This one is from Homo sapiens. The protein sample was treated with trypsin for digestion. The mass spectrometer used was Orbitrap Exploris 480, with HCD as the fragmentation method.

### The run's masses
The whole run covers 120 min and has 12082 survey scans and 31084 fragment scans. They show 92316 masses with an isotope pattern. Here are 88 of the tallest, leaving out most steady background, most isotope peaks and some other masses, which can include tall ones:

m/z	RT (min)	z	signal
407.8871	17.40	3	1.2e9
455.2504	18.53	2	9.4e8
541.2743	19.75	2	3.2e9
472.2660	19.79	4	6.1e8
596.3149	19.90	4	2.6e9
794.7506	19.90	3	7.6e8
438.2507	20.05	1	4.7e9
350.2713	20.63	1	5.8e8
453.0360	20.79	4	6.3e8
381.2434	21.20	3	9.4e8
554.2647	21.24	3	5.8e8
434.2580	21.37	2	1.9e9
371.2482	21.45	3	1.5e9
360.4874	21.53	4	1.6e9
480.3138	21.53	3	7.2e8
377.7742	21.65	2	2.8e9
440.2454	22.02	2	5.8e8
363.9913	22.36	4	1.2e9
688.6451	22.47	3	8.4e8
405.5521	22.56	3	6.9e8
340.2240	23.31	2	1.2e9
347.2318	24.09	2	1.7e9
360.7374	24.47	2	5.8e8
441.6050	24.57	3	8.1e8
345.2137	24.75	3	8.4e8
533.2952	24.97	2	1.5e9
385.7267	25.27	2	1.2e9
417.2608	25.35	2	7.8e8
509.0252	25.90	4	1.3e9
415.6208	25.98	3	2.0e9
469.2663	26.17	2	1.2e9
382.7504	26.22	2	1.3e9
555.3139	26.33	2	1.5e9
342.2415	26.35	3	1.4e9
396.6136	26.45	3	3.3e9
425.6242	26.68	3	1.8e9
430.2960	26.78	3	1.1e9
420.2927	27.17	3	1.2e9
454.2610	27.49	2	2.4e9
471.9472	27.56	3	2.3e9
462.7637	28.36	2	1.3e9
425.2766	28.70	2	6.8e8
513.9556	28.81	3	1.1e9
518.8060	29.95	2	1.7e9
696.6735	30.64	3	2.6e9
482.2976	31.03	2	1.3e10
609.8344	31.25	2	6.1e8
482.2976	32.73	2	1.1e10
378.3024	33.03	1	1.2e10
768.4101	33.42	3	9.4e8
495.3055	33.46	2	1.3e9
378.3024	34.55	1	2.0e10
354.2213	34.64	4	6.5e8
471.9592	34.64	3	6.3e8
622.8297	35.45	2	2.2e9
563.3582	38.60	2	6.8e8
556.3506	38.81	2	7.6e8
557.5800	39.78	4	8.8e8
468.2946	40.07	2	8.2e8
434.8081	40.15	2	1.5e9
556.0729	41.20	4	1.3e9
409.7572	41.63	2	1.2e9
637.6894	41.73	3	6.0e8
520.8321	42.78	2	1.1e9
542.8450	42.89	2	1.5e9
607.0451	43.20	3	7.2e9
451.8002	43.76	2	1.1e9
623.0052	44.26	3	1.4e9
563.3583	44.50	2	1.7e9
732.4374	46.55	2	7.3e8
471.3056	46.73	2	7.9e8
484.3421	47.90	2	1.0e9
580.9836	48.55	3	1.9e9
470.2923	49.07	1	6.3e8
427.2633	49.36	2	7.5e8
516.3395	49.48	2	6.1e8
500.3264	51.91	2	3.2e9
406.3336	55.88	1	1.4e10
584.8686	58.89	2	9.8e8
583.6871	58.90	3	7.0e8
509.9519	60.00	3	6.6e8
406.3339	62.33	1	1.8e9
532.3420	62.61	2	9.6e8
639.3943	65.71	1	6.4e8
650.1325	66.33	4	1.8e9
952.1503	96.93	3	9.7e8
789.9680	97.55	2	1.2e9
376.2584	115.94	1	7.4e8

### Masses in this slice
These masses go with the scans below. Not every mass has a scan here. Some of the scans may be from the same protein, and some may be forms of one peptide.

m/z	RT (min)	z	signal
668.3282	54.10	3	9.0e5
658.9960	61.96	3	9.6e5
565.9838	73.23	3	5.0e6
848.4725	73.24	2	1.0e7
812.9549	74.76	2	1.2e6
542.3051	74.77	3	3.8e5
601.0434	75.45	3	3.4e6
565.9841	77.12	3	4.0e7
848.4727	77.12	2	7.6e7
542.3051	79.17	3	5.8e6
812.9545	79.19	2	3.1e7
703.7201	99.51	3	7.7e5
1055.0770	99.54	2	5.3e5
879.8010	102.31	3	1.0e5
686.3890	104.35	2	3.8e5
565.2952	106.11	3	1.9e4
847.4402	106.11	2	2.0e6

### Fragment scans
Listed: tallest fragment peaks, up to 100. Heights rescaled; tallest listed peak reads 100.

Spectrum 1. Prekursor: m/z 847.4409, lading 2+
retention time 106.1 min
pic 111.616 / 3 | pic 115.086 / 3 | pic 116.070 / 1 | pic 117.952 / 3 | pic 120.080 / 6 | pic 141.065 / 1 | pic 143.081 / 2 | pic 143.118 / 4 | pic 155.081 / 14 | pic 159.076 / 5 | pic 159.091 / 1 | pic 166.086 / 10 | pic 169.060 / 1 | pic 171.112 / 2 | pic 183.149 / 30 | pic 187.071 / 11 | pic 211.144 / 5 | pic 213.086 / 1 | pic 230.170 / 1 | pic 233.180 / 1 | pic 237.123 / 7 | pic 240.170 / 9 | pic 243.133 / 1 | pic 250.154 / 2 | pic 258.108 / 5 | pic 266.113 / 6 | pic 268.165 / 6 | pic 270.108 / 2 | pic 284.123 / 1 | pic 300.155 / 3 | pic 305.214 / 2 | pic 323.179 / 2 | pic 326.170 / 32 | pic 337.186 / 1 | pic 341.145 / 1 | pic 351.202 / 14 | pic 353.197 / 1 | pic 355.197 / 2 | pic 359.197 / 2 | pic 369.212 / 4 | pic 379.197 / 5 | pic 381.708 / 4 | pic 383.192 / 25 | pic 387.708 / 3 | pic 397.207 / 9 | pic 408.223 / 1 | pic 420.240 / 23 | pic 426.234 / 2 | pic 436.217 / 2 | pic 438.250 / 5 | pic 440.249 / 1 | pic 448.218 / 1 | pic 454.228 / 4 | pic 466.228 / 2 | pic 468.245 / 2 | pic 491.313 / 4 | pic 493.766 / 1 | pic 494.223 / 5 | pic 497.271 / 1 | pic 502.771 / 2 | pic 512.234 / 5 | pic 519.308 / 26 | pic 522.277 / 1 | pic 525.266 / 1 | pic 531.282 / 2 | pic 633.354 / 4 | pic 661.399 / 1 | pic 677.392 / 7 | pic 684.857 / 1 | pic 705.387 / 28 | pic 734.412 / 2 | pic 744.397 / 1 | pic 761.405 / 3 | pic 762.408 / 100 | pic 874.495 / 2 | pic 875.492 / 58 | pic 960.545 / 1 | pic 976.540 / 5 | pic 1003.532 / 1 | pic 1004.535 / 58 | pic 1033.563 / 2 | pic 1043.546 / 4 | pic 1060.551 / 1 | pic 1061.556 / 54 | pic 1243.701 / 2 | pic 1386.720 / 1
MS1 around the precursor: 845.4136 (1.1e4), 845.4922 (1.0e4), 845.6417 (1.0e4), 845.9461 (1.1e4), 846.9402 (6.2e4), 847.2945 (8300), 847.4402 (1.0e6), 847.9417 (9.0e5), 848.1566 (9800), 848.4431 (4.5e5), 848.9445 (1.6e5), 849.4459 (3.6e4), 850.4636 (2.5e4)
Fragment annotation: y1+ +F = 166.086 | y2+ +A = 237.123 | b1+ +(+304.21)-D = 420.240 | b2+ +V = 519.308 | b3+ +W = 705.387 | b4+ +G = 762.408 | b5+ +I = 875.492 | b6+ +E = 1004.535 | b7+ +G = 1061.556 | b10+ +PID = 1386.720 | b4-H2O+ = 744.397 | b7-H2O+ = 1043.546 | a2+ = 491.313 | a3+ = 677.392 | a4+ = 734.412 | a6+ = 976.540 | a7+ = 1033.563 | int(AA-CO) = 115.086 | int(AA) = 143.081 | int(GI-CO) = 143.118 | int(GP) = 155.081 | int(EG-CO) = 159.076 | int(EG-H2O) = 169.060 | int(GI) = 171.112 | int(PI-CO) = 183.149 | int(EG) = 187.071 | int(PI) = 211.144 | int(IE) = 243.133 | int(DAA) = 258.108 | int(EGP-H2O) = 266.113 | int(GPI) = 268.165 | int(EGP) = 284.123 | int(GIE) = 300.155 | int(PID) = 326.170 | int(GPID) = 383.192 | int(IEGP) = 397.207 | int(PIDAA) = 468.245 | imm. F = 120.080 | imm. W = 159.091 | whole tag = 305.214
Sequence: (+304.21)-DVWGIEGPIDAAF (0.99)
From: Vitronectin (VTN, P04004)

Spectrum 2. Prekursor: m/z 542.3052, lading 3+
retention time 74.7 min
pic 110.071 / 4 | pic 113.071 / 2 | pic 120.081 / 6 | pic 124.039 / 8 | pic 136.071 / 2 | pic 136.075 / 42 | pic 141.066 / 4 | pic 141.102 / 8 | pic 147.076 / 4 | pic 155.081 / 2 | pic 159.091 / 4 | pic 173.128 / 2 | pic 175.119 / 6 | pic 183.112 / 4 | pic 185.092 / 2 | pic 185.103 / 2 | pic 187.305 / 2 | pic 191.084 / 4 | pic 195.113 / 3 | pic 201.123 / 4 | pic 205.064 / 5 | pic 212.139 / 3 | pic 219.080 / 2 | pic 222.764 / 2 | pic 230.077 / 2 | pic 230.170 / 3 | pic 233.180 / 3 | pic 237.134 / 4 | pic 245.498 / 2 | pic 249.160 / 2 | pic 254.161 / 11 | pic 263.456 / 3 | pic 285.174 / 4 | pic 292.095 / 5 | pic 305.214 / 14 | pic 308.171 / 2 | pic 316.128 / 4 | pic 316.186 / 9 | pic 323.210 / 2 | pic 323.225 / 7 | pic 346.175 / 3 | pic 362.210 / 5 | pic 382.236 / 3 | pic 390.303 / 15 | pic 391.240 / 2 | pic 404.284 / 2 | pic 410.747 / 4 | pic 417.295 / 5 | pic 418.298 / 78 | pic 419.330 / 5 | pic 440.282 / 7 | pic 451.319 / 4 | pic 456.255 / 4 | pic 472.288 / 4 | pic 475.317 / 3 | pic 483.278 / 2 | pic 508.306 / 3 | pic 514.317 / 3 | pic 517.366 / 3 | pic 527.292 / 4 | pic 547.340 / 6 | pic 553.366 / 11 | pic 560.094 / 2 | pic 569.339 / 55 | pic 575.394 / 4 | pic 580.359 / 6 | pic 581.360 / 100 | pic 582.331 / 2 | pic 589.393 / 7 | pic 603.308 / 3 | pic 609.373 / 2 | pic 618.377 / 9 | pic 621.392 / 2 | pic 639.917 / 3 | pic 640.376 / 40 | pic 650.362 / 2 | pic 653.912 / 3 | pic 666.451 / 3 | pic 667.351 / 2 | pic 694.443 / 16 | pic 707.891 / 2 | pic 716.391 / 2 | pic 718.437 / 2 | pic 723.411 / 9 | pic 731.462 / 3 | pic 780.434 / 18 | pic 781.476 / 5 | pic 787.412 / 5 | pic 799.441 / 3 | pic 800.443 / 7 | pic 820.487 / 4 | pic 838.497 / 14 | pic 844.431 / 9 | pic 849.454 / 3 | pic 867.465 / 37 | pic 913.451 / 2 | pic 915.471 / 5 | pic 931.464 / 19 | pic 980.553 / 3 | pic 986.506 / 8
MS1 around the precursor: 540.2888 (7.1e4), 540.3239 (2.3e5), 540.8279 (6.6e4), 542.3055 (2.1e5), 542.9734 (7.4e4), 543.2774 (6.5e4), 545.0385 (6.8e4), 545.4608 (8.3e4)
Fragment annotation: y3+ +PSL = 316.186 | y4+ +R = 472.288 | y5+ +P = 569.339 | y5++ = 285.174 | y6+ +A = 640.376 | y7+ +M(+15.99) = 787.412 | y8+ +G = 844.431 | y9+ +S = 931.464 | b1+ +(+304.21)-I = 418.298 | b2+ +Y = 581.360 | b3+ +I = 694.443 | b4+ +S = 781.476 | b5+ +G = 838.497 | y2-H2O+ = 201.123 | y7-CH4SO+ = 723.411 | y8-CH4SO+ = 780.434 | y9-CH4SO+ = 867.465 | y9-H2O+ = 913.451 | y10-CH4SO+ = 980.553 | b5-H2O+ = 820.487 | a1+ = 390.303 | a2+ = 553.366 | a3+ = 666.451 | int(PS) = 185.092 | int(M(+15.99)A-CO) = 191.084 | int(GM(+15.99)) = 205.064 | int(M(+15.99)A) = 219.080 | int(PR) = 254.161 | int(SGM(+15.99)) = 292.095 | imm. Y = 136.075 | whole tag = 305.214
Sequence: (+304.21)-IYISGM(+15.99)APRPSL (0.99)
From: Vitronectin (VTN, P04004)

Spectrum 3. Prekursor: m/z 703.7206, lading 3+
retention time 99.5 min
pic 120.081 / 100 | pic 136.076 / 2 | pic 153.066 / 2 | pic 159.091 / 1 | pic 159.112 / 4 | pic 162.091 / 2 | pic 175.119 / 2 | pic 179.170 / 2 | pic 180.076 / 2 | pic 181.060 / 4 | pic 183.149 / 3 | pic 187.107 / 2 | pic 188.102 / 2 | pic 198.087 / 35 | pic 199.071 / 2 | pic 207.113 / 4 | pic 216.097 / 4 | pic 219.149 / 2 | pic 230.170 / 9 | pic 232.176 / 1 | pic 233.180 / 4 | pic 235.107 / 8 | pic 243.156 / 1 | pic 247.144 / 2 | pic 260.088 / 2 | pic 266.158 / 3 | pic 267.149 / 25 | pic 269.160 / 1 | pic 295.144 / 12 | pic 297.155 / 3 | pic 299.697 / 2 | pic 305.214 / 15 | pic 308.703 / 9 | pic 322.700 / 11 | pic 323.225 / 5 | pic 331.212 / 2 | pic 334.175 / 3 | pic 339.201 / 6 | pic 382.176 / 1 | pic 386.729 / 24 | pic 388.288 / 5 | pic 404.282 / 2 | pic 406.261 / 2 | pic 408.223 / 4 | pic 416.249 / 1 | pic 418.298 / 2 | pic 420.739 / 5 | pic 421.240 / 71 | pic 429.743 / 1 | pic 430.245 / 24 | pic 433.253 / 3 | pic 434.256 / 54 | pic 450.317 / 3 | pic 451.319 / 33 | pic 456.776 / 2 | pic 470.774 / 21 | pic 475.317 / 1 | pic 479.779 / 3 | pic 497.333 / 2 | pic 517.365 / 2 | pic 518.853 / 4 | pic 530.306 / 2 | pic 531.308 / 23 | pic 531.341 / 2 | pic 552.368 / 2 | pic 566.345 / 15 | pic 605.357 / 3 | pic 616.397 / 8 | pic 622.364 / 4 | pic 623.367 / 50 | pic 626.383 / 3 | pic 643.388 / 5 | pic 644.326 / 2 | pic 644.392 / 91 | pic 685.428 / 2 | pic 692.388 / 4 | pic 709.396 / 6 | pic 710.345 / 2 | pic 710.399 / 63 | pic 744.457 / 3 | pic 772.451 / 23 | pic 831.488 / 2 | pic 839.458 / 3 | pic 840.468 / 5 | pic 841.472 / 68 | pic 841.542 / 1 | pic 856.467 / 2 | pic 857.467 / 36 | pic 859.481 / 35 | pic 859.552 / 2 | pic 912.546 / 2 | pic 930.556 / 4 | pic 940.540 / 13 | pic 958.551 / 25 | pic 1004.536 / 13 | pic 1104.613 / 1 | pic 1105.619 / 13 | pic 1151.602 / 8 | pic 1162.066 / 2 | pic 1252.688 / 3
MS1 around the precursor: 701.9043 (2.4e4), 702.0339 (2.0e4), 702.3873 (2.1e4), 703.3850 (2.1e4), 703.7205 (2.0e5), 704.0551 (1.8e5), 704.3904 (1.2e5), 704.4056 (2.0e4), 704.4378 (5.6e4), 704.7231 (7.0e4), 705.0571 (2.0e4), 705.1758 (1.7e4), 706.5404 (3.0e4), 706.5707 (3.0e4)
Fragment annotation: y1+ +K(+304.21) = 451.319 | y2+ +D = 566.345 | y3+ +G = 623.367 | y4+ +S = 710.399 | y5+ +F = 857.467 | y6+ +F = 1004.536 | y7+ +F = 1151.602 | b1+ +(+304.21)-E = 434.256 | b2+ +P = 531.308 | b3+ +I = 644.392 | b4+ +Q = 772.451 | b5+ +S = 859.481 | b6+ +V = 958.551 | b7+ +F = 1105.619 | b8+ +F = 1252.688 | y3-H2O+ = 605.357 | y4-H2O+ = 692.388 | y5-H2O+ = 839.458 | b3-H2O+ = 626.383 | b5-H2O+ = 841.472 | b6-H2O+ = 940.540 | a1+ = 406.261 | a3+ = 616.397 | a4+ = 744.457 | a5+ = 831.488 | a6+ = 930.556 | int(SV-CO) = 159.112 | int(SV) = 187.107 | int(QS-CO) = 188.102 | int(QS-H2O) = 198.087 | int(FS-CO) = 207.113 | int(QS) = 216.097 | int(VF-CO) = 219.149 | int(FS) = 235.107 | int(VF) = 247.144 | int(SGD) = 260.088 | int(FF-CO) = 267.149 | int(FF) = 295.144 | int(SVF) = 334.175 | int(PIQ) = 339.201 | int(FFS) = 382.176 | imm. F = 120.081 | whole tag = 305.214
Sequence: (+304.21)-EPIQSVFFFSGDK(+304.21) (0.99)
From: Vitronectin (VTN, P04004)

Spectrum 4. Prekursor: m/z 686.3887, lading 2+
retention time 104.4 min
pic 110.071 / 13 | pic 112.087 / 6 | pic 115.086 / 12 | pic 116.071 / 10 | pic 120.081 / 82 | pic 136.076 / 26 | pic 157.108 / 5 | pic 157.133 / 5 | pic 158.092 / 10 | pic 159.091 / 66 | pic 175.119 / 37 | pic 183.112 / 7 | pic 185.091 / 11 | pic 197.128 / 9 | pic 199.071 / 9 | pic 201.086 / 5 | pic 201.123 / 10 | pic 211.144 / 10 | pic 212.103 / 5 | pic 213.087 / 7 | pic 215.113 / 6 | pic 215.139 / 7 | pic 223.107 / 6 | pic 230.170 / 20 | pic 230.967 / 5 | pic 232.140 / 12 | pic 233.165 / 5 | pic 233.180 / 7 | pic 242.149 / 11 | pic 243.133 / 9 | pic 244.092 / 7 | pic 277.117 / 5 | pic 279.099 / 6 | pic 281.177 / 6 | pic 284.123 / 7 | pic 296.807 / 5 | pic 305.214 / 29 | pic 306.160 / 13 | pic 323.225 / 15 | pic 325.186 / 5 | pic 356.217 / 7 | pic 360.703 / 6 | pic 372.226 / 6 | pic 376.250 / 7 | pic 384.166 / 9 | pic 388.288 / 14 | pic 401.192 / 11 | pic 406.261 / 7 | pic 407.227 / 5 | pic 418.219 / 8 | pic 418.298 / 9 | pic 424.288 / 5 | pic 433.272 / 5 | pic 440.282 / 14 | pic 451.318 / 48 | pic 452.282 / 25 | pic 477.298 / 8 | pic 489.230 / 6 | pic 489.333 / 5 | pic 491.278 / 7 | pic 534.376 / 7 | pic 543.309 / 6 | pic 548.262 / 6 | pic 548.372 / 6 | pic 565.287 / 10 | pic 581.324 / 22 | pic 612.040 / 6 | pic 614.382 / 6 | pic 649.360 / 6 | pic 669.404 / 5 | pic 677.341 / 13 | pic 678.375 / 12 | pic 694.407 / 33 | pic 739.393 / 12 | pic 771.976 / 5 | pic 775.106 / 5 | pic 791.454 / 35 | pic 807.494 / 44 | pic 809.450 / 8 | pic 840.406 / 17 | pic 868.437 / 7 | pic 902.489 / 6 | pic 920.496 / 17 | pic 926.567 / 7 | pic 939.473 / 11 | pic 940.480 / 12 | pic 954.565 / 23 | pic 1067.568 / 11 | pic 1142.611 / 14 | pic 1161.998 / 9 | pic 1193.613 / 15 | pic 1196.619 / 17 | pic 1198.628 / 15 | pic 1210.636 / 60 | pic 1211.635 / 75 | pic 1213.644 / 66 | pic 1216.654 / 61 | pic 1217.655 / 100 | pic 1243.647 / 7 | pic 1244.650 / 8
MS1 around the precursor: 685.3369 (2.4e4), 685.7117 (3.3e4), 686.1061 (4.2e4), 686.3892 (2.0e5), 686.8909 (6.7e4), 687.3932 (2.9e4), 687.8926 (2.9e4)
Fragment annotation: y1+ +R = 175.119 | y2+ +G = 232.140 | y3+ +W = 418.219 | y4+ +F = 565.287 | y5+ +L = 678.375 | y6+ +L = 791.454 | y7+ +E = 920.496 | b1+ +(+304.21)-F = 452.282 | b2+ +E = 581.324 | b3+ +L = 694.407 | b4+ +L = 807.494 | b5+ +F = 954.565 | y1-H2O+ = 157.108 | y1-NH3+ = 158.092 | y2-NH3+ = 215.113 | y3-NH3+ = 401.192 | y4-NH3+ = 548.262 | y7-H2O+ = 902.489 | a1+ = 424.288 | a5+ = 926.567 | int(ELL) = 356.217 | imm. R-NH3 = 112.087 | imm. F = 120.081 | imm. W = 159.091 | whole tag = 305.214
Sequence: (+304.21)-FELLFWGR (0.99)
From: Vitronectin (VTN, P04004)

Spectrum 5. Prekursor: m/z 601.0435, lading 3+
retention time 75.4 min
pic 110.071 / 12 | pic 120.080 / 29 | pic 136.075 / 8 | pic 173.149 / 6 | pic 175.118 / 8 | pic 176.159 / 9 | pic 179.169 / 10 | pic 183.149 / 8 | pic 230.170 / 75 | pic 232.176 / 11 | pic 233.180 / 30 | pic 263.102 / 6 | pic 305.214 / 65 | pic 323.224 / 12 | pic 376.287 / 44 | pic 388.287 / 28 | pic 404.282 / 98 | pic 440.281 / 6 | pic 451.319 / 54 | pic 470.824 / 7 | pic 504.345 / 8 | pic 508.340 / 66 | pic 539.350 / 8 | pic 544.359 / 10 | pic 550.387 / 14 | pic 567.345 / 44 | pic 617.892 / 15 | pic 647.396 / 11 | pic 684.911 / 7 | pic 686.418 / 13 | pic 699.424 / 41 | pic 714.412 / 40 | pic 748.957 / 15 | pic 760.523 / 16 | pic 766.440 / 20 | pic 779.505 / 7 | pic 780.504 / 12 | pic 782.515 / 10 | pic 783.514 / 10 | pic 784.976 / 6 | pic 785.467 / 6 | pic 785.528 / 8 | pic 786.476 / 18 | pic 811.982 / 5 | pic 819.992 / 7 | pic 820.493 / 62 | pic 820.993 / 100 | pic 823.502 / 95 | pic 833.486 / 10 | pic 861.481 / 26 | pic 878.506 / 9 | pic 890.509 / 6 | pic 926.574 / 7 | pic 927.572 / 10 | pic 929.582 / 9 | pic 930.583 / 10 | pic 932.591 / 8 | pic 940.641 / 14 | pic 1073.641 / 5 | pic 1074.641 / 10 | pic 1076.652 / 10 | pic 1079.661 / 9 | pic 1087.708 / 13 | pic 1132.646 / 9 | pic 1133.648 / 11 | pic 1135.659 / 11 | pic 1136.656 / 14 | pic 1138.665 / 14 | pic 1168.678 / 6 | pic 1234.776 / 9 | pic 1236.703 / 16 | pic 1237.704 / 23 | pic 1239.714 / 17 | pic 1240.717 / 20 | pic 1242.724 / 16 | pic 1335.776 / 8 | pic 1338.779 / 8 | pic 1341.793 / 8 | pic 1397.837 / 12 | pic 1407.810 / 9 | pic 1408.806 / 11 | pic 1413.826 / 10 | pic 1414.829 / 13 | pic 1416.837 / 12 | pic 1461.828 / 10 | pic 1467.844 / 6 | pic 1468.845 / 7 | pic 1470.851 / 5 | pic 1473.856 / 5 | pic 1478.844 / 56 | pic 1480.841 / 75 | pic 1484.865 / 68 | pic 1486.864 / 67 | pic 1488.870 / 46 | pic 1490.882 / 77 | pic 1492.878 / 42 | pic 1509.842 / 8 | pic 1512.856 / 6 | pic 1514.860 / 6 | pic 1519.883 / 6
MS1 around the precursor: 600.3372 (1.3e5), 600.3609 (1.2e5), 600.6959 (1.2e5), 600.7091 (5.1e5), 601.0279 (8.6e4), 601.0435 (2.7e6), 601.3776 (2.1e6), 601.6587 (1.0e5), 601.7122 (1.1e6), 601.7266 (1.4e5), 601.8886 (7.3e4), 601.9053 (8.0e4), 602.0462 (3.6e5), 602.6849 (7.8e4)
Fragment annotation: y1+ +K(+304.21) = 451.319 | y2+ +G = 508.340 | y3+ +K(+304.21) = 940.641 | y3++ = 470.824 | y4+ +F = 1087.708 | y4++ = 544.359 | y5+ +F = 1234.776 | y5++ = 617.892 | y6+ +Y = 1397.837 | y6++ = 699.424 | b1+ +(+304.21)-V = 404.282 | b2+ +Y = 567.345 | b3+ +F = 714.412 | b4+ +F = 861.481 | b5++ +K(+304.21) = 647.396 | a1+ = 376.287 | a2+ = 539.350 | a3+ = 686.418 | a4+ = 833.486 | int(YFFK(+304.21)) = 890.509 | imm. F = 120.080 | imm. Y = 136.075 | whole tag = 305.214
Sequence: (+304.21)-VYFFK(+304.21)GK(+304.21) (0.99)
From: Vitronectin (VTN, P04004) (or a close relative)

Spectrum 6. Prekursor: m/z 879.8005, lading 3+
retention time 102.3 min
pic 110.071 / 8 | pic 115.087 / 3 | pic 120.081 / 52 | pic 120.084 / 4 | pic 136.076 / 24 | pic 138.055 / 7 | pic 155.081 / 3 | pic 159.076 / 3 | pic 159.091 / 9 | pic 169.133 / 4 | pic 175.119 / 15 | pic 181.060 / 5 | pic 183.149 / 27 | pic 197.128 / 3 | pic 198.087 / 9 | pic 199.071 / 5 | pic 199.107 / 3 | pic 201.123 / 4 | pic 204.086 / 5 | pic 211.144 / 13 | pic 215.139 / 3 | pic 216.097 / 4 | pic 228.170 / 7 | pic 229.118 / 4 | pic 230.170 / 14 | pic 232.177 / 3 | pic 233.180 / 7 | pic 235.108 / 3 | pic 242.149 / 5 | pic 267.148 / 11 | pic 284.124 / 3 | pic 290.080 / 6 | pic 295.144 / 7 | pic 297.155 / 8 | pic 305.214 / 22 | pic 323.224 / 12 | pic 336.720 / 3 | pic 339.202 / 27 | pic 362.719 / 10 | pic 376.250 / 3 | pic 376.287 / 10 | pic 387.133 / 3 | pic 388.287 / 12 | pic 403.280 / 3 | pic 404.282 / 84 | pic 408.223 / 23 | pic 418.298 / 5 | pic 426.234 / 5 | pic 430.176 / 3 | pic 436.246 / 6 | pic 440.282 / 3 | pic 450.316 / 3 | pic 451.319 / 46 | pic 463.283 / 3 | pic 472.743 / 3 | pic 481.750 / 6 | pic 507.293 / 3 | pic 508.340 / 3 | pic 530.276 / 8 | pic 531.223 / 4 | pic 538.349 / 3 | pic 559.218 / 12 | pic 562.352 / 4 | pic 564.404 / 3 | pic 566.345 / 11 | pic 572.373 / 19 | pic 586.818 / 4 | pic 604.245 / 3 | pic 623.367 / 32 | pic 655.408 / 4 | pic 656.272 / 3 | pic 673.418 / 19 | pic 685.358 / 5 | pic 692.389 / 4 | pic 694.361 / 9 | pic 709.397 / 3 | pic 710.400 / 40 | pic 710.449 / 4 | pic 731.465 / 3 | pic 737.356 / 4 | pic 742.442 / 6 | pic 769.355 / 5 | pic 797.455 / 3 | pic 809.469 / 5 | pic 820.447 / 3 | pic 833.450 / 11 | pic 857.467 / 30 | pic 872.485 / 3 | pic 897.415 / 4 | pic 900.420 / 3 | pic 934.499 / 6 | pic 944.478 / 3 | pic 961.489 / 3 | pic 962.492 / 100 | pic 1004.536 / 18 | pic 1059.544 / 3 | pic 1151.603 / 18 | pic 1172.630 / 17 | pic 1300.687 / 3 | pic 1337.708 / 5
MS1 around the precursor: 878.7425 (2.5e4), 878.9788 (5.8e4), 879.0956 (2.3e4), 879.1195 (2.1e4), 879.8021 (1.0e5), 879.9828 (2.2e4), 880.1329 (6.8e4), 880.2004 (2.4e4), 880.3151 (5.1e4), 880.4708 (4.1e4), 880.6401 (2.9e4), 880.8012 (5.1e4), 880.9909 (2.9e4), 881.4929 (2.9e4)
Compared with scan 3, this peptide measures about 528.24 Da heavier. The peaks in common include that scan's y1+, y2+, y3+, y4+, y5+, y6+ and y7+. Shifted by that mass: scan 3's b1+ to 962.492 (b6+ here), b2+ to 1059.544 (b7+ here), b3+ to 1172.630 (b8+ here), b4+ to 1300.687 (b9+ here).
Fragment annotation: y1+ +K(+304.21) = 451.319 | y2+ +D = 566.345 | y3+ +G = 623.367 | y4+ +S = 710.400 | y5+ +F = 857.467 | y6+ +F = 1004.536 | y7+ +F = 1151.603 | y9+ +SV = 1337.708 | b1+ +(+304.21)-V = 404.282 | b3+ +PA = 572.373 | b4+ +T = 673.418 | b5+ +C(+57.02) = 833.450 | b6+ +E = 962.492 | b7+ +P = 1059.544 | b8+ +I = 1172.630 | b9+ +Q = 1300.687 | y4-H2O+ = 692.389 | b4-H2O+ = 655.408 | b6-H2O+ = 944.478 | a1+ = 376.287 | a6+ = 934.499 | int(PI-CO) = 183.149 | int(QS-H2O) = 198.087 | int(PI) = 211.144 | int(QS) = 216.097 | int(FS) = 235.108 | int(IQ) = 242.149 | int(FF-CO) = 267.148 | int(C(+57.02)E) = 290.080 | int(FF) = 295.144 | int(PIQ) = 339.202 | int(C(+57.02)EP) = 387.133 | int(PIQS) = 426.234 | int(PATC(+57.02)) = 430.176 | int(PATC(+57.02)E) = 559.218 | int(PATC(+57.02)EP) = 656.272 | imm. F = 120.081 | whole tag = 305.214
Sequence: (+304.21)-VPATC(+57.02)EPIQSVFFFSGDK(+304.21) (0.99)
From: Vitronectin (VTN, P04004)

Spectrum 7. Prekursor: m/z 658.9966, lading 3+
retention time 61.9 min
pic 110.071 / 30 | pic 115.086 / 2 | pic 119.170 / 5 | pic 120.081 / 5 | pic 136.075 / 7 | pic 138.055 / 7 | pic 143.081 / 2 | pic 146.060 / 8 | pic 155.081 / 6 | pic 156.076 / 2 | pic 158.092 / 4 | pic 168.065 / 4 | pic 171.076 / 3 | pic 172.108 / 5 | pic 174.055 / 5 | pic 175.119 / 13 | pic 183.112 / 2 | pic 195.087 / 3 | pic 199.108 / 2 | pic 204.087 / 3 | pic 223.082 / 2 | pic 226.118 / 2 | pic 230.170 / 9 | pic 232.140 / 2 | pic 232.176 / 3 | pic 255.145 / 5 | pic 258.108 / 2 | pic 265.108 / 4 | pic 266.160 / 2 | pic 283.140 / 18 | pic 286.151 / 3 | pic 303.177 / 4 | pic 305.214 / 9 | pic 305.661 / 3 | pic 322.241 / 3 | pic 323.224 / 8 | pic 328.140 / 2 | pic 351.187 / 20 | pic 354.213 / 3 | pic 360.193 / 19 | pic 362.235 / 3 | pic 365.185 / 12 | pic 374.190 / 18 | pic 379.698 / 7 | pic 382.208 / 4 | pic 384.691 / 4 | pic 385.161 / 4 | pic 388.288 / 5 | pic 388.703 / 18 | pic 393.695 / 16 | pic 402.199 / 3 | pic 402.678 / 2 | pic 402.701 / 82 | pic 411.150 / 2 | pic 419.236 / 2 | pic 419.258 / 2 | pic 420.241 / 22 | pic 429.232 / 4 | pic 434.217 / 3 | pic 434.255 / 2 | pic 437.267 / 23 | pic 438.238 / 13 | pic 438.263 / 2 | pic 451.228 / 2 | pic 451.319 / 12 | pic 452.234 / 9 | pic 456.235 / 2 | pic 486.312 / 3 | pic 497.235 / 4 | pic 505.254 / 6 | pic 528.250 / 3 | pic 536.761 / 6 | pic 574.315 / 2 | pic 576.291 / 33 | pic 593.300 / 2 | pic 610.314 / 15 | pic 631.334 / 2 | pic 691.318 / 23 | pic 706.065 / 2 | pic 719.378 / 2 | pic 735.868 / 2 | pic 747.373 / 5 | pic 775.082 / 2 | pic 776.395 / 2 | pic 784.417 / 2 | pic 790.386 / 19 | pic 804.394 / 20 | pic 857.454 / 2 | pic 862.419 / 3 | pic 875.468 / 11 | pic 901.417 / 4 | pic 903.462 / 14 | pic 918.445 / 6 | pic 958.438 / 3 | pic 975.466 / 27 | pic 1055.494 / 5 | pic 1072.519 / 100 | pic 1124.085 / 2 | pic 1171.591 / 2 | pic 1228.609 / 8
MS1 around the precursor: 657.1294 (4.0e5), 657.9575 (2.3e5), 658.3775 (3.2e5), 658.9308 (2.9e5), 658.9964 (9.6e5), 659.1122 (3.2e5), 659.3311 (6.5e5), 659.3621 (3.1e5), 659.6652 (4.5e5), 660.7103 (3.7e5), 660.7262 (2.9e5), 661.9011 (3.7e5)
Fragment annotation: y1+ +R = 175.119 | y2+ +G = 232.140 | y3+ +A = 303.177 | y4+ +M = 434.217 | y5+ +A = 505.254 | y6+ +A = 576.291 | y7+ +D = 691.318 | y8+ +V = 790.386 | y9+ +Q = 918.445 | y10+ +G = 975.466 | y11+ +P = 1072.519 | y11++ = 536.761 | y12+ +V = 1171.591 | y13+ +G = 1228.609 | b1+ +(+304.21)-D = 420.241 | b2+ +W(+3.99) = 610.314 | b3+ +H = 747.373 | b3++ = 374.190 | b4+ +G = 804.394 | b4++ = 402.701 | b5+ +V = 903.462 | b5++ = 452.234 | b8++ +PGQ = 593.300 | b11++ +VDA = 735.868 | y1-NH3+ = 158.092 | y3-NH3+ = 286.151 | y9-NH3+ = 901.417 | y10-NH3+ = 958.438 | y11-NH3+ = 1055.494 | y11-NH3++ = 528.250 | b3-H2O++ = 365.185 | b4-H2O++ = 393.695 | a3+ = 719.378 | a4+ = 776.395 | a5+ = 875.468 | int(AA-CO) = 115.086 | int(AA) = 143.081 | int(PG) = 155.081 | int(HG) = 195.087 | int(DAA) = 258.108 | int(PGQ) = 283.140 | int(W(+3.99)H) = 328.140 | int(VPGQ) = 382.208 | int(W(+3.99)HG) = 385.161 | int(PGQVD) = 497.235 | imm. H = 110.071 | whole tag = 305.214
Sequence: (+304.21)-DW(+3.99)HGVPGQVDAAMAGR (0.90)
From: Vitronectin (VTN, P04004)

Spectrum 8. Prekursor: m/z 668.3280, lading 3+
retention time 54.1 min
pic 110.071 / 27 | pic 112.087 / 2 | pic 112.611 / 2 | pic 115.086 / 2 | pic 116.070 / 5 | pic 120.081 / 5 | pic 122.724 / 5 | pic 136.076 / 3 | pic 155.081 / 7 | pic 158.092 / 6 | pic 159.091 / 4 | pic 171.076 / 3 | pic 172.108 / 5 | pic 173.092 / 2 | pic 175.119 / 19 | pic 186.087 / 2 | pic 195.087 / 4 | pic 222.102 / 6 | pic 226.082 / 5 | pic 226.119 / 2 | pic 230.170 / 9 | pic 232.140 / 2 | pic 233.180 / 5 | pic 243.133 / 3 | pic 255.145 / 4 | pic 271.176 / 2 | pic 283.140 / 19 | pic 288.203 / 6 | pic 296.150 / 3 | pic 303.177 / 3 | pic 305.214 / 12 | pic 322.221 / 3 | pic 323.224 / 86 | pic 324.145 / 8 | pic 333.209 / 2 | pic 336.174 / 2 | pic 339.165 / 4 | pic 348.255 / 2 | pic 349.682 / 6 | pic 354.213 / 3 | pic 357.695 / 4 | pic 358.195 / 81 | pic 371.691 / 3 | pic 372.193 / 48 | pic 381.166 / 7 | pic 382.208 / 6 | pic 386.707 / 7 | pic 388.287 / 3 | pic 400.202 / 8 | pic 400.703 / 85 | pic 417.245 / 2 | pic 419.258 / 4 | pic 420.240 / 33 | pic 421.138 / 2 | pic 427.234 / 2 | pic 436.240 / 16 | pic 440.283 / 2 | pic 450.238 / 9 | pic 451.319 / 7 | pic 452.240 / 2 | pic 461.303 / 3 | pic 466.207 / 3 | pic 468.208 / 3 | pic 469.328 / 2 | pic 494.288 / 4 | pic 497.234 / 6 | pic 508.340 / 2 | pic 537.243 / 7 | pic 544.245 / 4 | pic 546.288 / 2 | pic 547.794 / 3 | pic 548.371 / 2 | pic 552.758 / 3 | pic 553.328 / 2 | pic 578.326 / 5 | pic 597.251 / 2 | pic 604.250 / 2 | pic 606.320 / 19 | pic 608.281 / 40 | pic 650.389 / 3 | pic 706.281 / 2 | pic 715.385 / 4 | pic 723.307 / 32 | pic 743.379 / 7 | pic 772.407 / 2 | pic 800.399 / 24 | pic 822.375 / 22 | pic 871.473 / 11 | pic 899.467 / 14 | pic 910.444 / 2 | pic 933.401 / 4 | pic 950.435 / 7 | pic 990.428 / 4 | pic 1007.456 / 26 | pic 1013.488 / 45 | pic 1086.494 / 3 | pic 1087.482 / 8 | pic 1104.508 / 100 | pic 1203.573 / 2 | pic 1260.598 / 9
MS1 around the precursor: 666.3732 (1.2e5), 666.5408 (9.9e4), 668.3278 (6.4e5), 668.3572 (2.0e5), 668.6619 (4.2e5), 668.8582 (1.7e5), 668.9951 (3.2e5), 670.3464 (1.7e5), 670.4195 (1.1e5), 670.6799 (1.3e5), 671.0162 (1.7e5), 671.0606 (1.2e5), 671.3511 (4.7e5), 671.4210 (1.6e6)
Compared with scan 7, the neutral mass is about 27.99 Da heavier. Recurring here: scan 7's b1+, y1+, y2+ and y3+.
Fragment annotation: y1+ +R = 175.119 | y2+ +G = 232.140 | y3+ +A = 303.177 | y4+ +M(+31.99) = 466.207 | y5+ +A = 537.243 | y6+ +A = 608.281 | y7+ +D = 723.307 | y8+ +V = 822.375 | y9+ +Q = 950.435 | y10+ +G = 1007.456 | y11+ +P = 1104.508 | y11++ = 552.758 | y12+ +V = 1203.573 | y13+ +G = 1260.598 | b1+ +(+304.21)-D = 420.240 | b2+ +W = 606.320 | b3+ +H = 743.379 | b3++ = 372.193 | b4+ +G = 800.399 | b4++ = 400.703 | b5+ +V = 899.467 | b5++ = 450.238 | y1-NH3+ = 158.092 | y7-NH3+ = 706.281 | y9-NH3+ = 933.401 | y10-NH3+ = 990.428 | y11-H2O+ = 1086.494 | y11-NH3+ = 1087.482 | y11-NH3++ = 544.245 | a2+ = 578.326 | a3+ = 715.385 | a4+ = 772.407 | a5+ = 871.473 | int(PG) = 155.081 | int(GQ) = 186.087 | int(HG) = 195.087 | int(PGQ) = 283.140 | int(WH-CO) = 296.150 | int(WH) = 324.145 | int(WHG) = 381.166 | int(VPGQ) = 382.208 | int(DAAM(+31.99)) = 421.138 | int(PGQVD) = 497.234 | imm. H = 110.071 | imm. R-NH3 = 112.087 | imm. W = 159.091 | whole tag = 305.214
Sequence: (+304.21)-DWHGVPGQVDAAM(+31.99)AGR (0.90)
From: Vitronectin (VTN, P04004)

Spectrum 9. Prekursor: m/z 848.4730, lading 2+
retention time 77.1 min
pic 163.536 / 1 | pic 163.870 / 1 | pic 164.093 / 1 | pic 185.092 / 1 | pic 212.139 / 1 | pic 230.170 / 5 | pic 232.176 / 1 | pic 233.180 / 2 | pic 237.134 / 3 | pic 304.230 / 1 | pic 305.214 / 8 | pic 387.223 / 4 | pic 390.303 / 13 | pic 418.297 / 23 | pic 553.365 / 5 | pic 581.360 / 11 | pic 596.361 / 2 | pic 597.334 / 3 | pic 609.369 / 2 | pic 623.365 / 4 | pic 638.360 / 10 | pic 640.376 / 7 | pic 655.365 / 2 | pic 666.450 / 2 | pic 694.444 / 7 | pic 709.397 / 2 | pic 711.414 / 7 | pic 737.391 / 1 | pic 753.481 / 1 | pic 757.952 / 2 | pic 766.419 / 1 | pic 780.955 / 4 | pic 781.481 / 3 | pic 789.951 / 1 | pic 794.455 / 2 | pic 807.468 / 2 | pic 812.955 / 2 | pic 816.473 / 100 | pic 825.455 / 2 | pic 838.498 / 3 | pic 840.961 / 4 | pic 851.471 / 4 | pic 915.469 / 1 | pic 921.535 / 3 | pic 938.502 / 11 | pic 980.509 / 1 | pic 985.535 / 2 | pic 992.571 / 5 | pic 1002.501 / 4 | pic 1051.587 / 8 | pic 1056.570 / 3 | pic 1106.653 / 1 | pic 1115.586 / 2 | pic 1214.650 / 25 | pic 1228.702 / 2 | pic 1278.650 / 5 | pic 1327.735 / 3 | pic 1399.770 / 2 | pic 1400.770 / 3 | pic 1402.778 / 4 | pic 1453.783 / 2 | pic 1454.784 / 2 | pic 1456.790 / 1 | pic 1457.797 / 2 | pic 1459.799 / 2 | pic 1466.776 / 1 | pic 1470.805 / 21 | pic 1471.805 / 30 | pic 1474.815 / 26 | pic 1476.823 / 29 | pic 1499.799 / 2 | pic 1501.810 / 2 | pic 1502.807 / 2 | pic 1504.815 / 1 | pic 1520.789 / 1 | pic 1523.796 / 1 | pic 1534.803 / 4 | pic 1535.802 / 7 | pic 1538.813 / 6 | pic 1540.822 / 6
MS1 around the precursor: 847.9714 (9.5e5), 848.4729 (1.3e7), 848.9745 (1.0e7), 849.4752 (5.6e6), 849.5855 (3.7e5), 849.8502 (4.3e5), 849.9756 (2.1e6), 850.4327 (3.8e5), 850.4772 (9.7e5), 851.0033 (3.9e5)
Relative to scan 2, the neutral mass is about 71.04 Da heavier. Shared peaks include that scan's b1+, b2+, b3+, b4+ and b5+. Moved by the same mass: scan 2's y3+ to 387.223 (y4+ here), y5+ to 640.376 (y6+ here), y6+ to 711.414 (y7+ here), y8+ to 915.469 (y9+ here), y9+ to 1002.501 (y10+ here).
Fragment annotation: y4+ = 387.223 | y6+ +PR = 640.376 | y7+ +A = 711.414 | y9+ +GM(+15.99) = 915.469 | y10+ +S = 1002.501 | y11+ +I = 1115.586 | y12+ +Y = 1278.650 | b1+ +(+304.21)-I = 418.297 | b2+ +Y = 581.360 | b3+ +I = 694.444 | b4+ +S = 781.481 | b5+ +G = 838.498 | b6+ +M(+15.99) = 985.535 | b7+ +A = 1056.570 | b9++ +PR = 655.365 | y8-CH4SO+ = 794.455 | y9-CH4SO+ = 851.471 | y10-CH4SO+ = 938.502 | y11-CH4SO+ = 1051.587 | y12-CH4SO+ = 1214.650 | b6-CH4SO+ = 921.535 | b7-CH4SO+ = 992.571 | a1+ = 390.303 | a2+ = 553.365 | a3+ = 666.450 | a4+ = 753.481 | precursor-CH4SO++ = 816.473 | whole tag = 305.214
Sequence: (+304.21)-IYISGM(+15.99)APRPSLA (0.99)
From: Vitronectin (VTN, P04004)

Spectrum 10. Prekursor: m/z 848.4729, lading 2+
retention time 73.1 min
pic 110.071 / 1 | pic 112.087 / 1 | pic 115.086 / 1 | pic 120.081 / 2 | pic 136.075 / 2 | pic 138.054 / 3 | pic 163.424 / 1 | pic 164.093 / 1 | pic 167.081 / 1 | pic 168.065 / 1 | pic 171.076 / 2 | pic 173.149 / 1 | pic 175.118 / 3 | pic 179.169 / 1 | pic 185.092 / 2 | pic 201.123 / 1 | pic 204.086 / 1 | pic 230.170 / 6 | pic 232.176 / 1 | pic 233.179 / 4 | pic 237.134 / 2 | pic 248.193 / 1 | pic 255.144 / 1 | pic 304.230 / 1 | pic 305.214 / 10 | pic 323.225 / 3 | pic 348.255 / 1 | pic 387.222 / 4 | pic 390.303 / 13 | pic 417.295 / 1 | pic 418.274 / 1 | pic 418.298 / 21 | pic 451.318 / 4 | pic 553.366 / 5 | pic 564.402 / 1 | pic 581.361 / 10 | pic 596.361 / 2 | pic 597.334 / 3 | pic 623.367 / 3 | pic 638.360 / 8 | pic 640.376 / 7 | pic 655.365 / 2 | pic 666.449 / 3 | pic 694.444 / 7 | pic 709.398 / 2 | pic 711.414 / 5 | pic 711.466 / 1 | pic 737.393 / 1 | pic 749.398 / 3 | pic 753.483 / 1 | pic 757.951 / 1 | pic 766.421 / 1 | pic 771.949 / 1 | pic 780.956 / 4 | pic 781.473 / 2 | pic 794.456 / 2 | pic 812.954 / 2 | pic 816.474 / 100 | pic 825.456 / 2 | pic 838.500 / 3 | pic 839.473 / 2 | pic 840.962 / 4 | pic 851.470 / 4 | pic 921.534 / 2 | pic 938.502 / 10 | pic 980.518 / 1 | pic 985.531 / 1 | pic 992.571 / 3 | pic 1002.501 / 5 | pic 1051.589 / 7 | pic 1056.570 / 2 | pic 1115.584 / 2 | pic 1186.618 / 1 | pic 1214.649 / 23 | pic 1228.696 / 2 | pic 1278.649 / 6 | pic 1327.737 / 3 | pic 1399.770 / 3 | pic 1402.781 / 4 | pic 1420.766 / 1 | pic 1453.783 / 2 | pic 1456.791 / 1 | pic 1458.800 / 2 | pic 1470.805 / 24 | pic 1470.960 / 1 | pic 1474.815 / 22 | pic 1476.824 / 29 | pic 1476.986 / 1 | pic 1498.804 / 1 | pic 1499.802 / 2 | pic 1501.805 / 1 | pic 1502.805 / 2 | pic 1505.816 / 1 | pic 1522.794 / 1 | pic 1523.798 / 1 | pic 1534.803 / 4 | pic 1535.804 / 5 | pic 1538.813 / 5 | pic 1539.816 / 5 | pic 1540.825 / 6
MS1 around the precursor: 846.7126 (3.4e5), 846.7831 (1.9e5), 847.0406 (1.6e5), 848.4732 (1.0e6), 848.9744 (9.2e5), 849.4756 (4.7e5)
Same precursor as scan 9, but 4 min earlier. The peaks in common include that scan's b7+, b9++, y4+, y6+, y7+, y10+, y11+ and y12+.
Fragment annotation: y4+ = 387.222 | y6+ +PR = 640.376 | y7+ +A = 711.414 | y10+ +SGM(+15.99) = 1002.501 | y11+ +I = 1115.584 | y12+ +Y = 1278.649 | b1+ +(+304.21)-I = 418.298 | b2+ +Y = 581.361 | b3+ +I = 694.444 | b4+ +S = 781.473 | b5+ +G = 838.500 | b6+ +M(+15.99) = 985.531 | b7+ +A = 1056.570 | b9++ +PR = 655.365 | y9-CH4SO+ = 851.470 | y10-CH4SO+ = 938.502 | y11-CH4SO+ = 1051.589 | y12-CH4SO+ = 1214.649 | b6-CH4SO+ = 921.534 | b7-CH4SO+ = 992.571 | a1+ = 390.303 | a2+ = 553.366 | a3+ = 666.449 | a4+ = 753.483 | precursor-CH4SO++ = 816.474 | precursor-H2O++ = 839.473 | imm. R-NH3 = 112.087 | imm. Y = 136.075 | whole tag = 305.214
Sequence: (+304.21)-IYISGM(+15.99)APRPSLA (0.99)
From: Vitronectin (VTN, P04004)

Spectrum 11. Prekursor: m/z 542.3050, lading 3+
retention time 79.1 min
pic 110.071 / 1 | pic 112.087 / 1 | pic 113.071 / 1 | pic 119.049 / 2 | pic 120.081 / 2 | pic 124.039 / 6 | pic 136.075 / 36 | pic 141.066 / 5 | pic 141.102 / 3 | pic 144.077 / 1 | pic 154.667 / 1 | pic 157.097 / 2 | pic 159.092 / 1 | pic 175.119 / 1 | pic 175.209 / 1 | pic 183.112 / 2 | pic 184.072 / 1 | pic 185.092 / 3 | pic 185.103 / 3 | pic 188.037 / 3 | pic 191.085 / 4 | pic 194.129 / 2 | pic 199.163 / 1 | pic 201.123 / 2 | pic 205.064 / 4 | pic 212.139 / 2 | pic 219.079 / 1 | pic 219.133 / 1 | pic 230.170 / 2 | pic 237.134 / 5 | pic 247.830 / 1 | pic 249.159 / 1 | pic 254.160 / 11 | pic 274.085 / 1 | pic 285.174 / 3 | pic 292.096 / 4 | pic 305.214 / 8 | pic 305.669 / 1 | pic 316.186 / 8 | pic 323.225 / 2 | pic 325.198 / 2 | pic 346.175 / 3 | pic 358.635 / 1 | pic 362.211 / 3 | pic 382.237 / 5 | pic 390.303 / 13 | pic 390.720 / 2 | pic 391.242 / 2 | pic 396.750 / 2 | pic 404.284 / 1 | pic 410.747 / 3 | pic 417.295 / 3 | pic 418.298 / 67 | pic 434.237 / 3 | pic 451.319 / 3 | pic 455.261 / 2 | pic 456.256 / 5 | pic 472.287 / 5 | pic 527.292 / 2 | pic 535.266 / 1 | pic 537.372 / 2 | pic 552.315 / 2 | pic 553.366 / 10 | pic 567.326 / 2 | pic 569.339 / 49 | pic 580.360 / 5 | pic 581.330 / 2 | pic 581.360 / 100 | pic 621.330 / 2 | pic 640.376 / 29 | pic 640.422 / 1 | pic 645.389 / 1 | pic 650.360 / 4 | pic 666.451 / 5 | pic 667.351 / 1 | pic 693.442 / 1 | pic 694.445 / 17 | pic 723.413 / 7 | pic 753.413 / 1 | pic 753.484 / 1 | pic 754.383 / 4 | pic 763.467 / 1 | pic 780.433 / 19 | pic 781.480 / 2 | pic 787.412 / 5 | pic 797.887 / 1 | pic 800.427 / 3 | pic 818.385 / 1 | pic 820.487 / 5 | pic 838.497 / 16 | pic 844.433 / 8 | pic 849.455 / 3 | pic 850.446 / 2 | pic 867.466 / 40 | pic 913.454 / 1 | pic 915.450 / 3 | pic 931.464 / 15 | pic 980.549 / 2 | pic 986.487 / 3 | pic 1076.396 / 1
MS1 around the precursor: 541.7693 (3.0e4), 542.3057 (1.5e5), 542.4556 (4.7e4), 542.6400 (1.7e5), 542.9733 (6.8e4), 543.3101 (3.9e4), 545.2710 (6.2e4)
The same precursor as scan 2, but 4 min later. Recurring here: that scan's y3+, y4+, y5+, y5++, y6+, y7+, y8+ and y9+.
Fragment annotation: y2+ +SL = 219.133 | y3+ +P = 316.186 | y4+ +R = 472.287 | y5+ +P = 569.339 | y5++ = 285.174 | y6+ +A = 640.376 | y7+ +M(+15.99) = 787.412 | y8+ +G = 844.433 | y9+ +S = 931.464 | b1+ +(+304.21)-I = 418.298 | b2+ +Y = 581.360 | b3+ +I = 694.445 | b4+ +S = 781.480 | b5+ +G = 838.497 | y2-H2O+ = 201.123 | y4-NH3+ = 455.261 | y5-NH3+ = 552.315 | y7-CH4SO+ = 723.413 | y8-CH4SO+ = 780.433 | y9-CH4SO+ = 867.466 | y9-H2O+ = 913.454 | y10-CH4SO+ = 980.549 | b4-H2O+ = 763.467 | b5-H2O+ = 820.487 | a1+ = 390.303 | a2+ = 553.366 | a3+ = 666.451 | a4+ = 753.484 | int(PS-CO) = 157.097 | int(PS) = 185.092 | int(M(+15.99)A-CO) = 191.085 | int(GM(+15.99)) = 205.064 | int(M(+15.99)A) = 219.079 | int(PR) = 254.160 | int(SGM(+15.99)-H2O) = 274.085 | int(SGM(+15.99)) = 292.096 | int(APR) = 325.198 | imm. R-NH3 = 112.087 | imm. Y = 136.075 | whole tag = 305.214
Sequence: (+304.21)-IYISGM(+15.99)APRPSL (0.99)
From: Vitronectin (VTN, P04004)

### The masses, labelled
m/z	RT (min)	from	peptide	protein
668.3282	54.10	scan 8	(+304.21)-DWHGVPGQVDAAM(+31.99)AGR	VTN
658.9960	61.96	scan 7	(+304.21)-DW(+3.99)HGVPGQVDAAMAGR	VTN
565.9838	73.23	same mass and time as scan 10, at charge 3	(+304.21)-IYISGM(+15.99)APRPSLA	VTN
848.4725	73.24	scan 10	(+304.21)-IYISGM(+15.99)APRPSLA	VTN
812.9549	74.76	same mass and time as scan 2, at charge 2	(+304.21)-IYISGM(+15.99)APRPSL	VTN
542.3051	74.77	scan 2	(+304.21)-IYISGM(+15.99)APRPSL	VTN
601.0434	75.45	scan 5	(+304.21)-VYFFK(+304.21)GK(+304.21)	VTN (or a close relative)
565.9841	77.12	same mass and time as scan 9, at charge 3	(+304.21)-IYISGM(+15.99)APRPSLA	VTN
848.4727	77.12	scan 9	(+304.21)-IYISGM(+15.99)APRPSLA	VTN
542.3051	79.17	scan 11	(+304.21)-IYISGM(+15.99)APRPSL	VTN
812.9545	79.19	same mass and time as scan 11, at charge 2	(+304.21)-IYISGM(+15.99)APRPSL	VTN
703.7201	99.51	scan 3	(+304.21)-EPIQSVFFFSGDK(+304.21)	VTN
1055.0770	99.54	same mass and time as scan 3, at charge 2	(+304.21)-EPIQSVFFFSGDK(+304.21)	VTN
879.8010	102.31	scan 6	(+304.21)-VPATC(+57.02)EPIQSVFFFSGDK(+304.21)	VTN
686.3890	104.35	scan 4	(+304.21)-FELLFWGR	VTN
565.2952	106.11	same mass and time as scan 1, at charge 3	(+304.21)-DVWGIEGPIDAAF	VTN
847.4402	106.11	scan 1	(+304.21)-DVWGIEGPIDAAF	VTN

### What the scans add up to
- Scans 1, 2, 3, 4, 5, 6, 7, 8, 9, 10 and 11: 8 peptides of Vitronectin (VTN, P04004). These scans cover residues 198-210, 271-277, 317-324, 338-366 and 426-443 of its 478 residues. 1 of the peptides could also come from a close relative.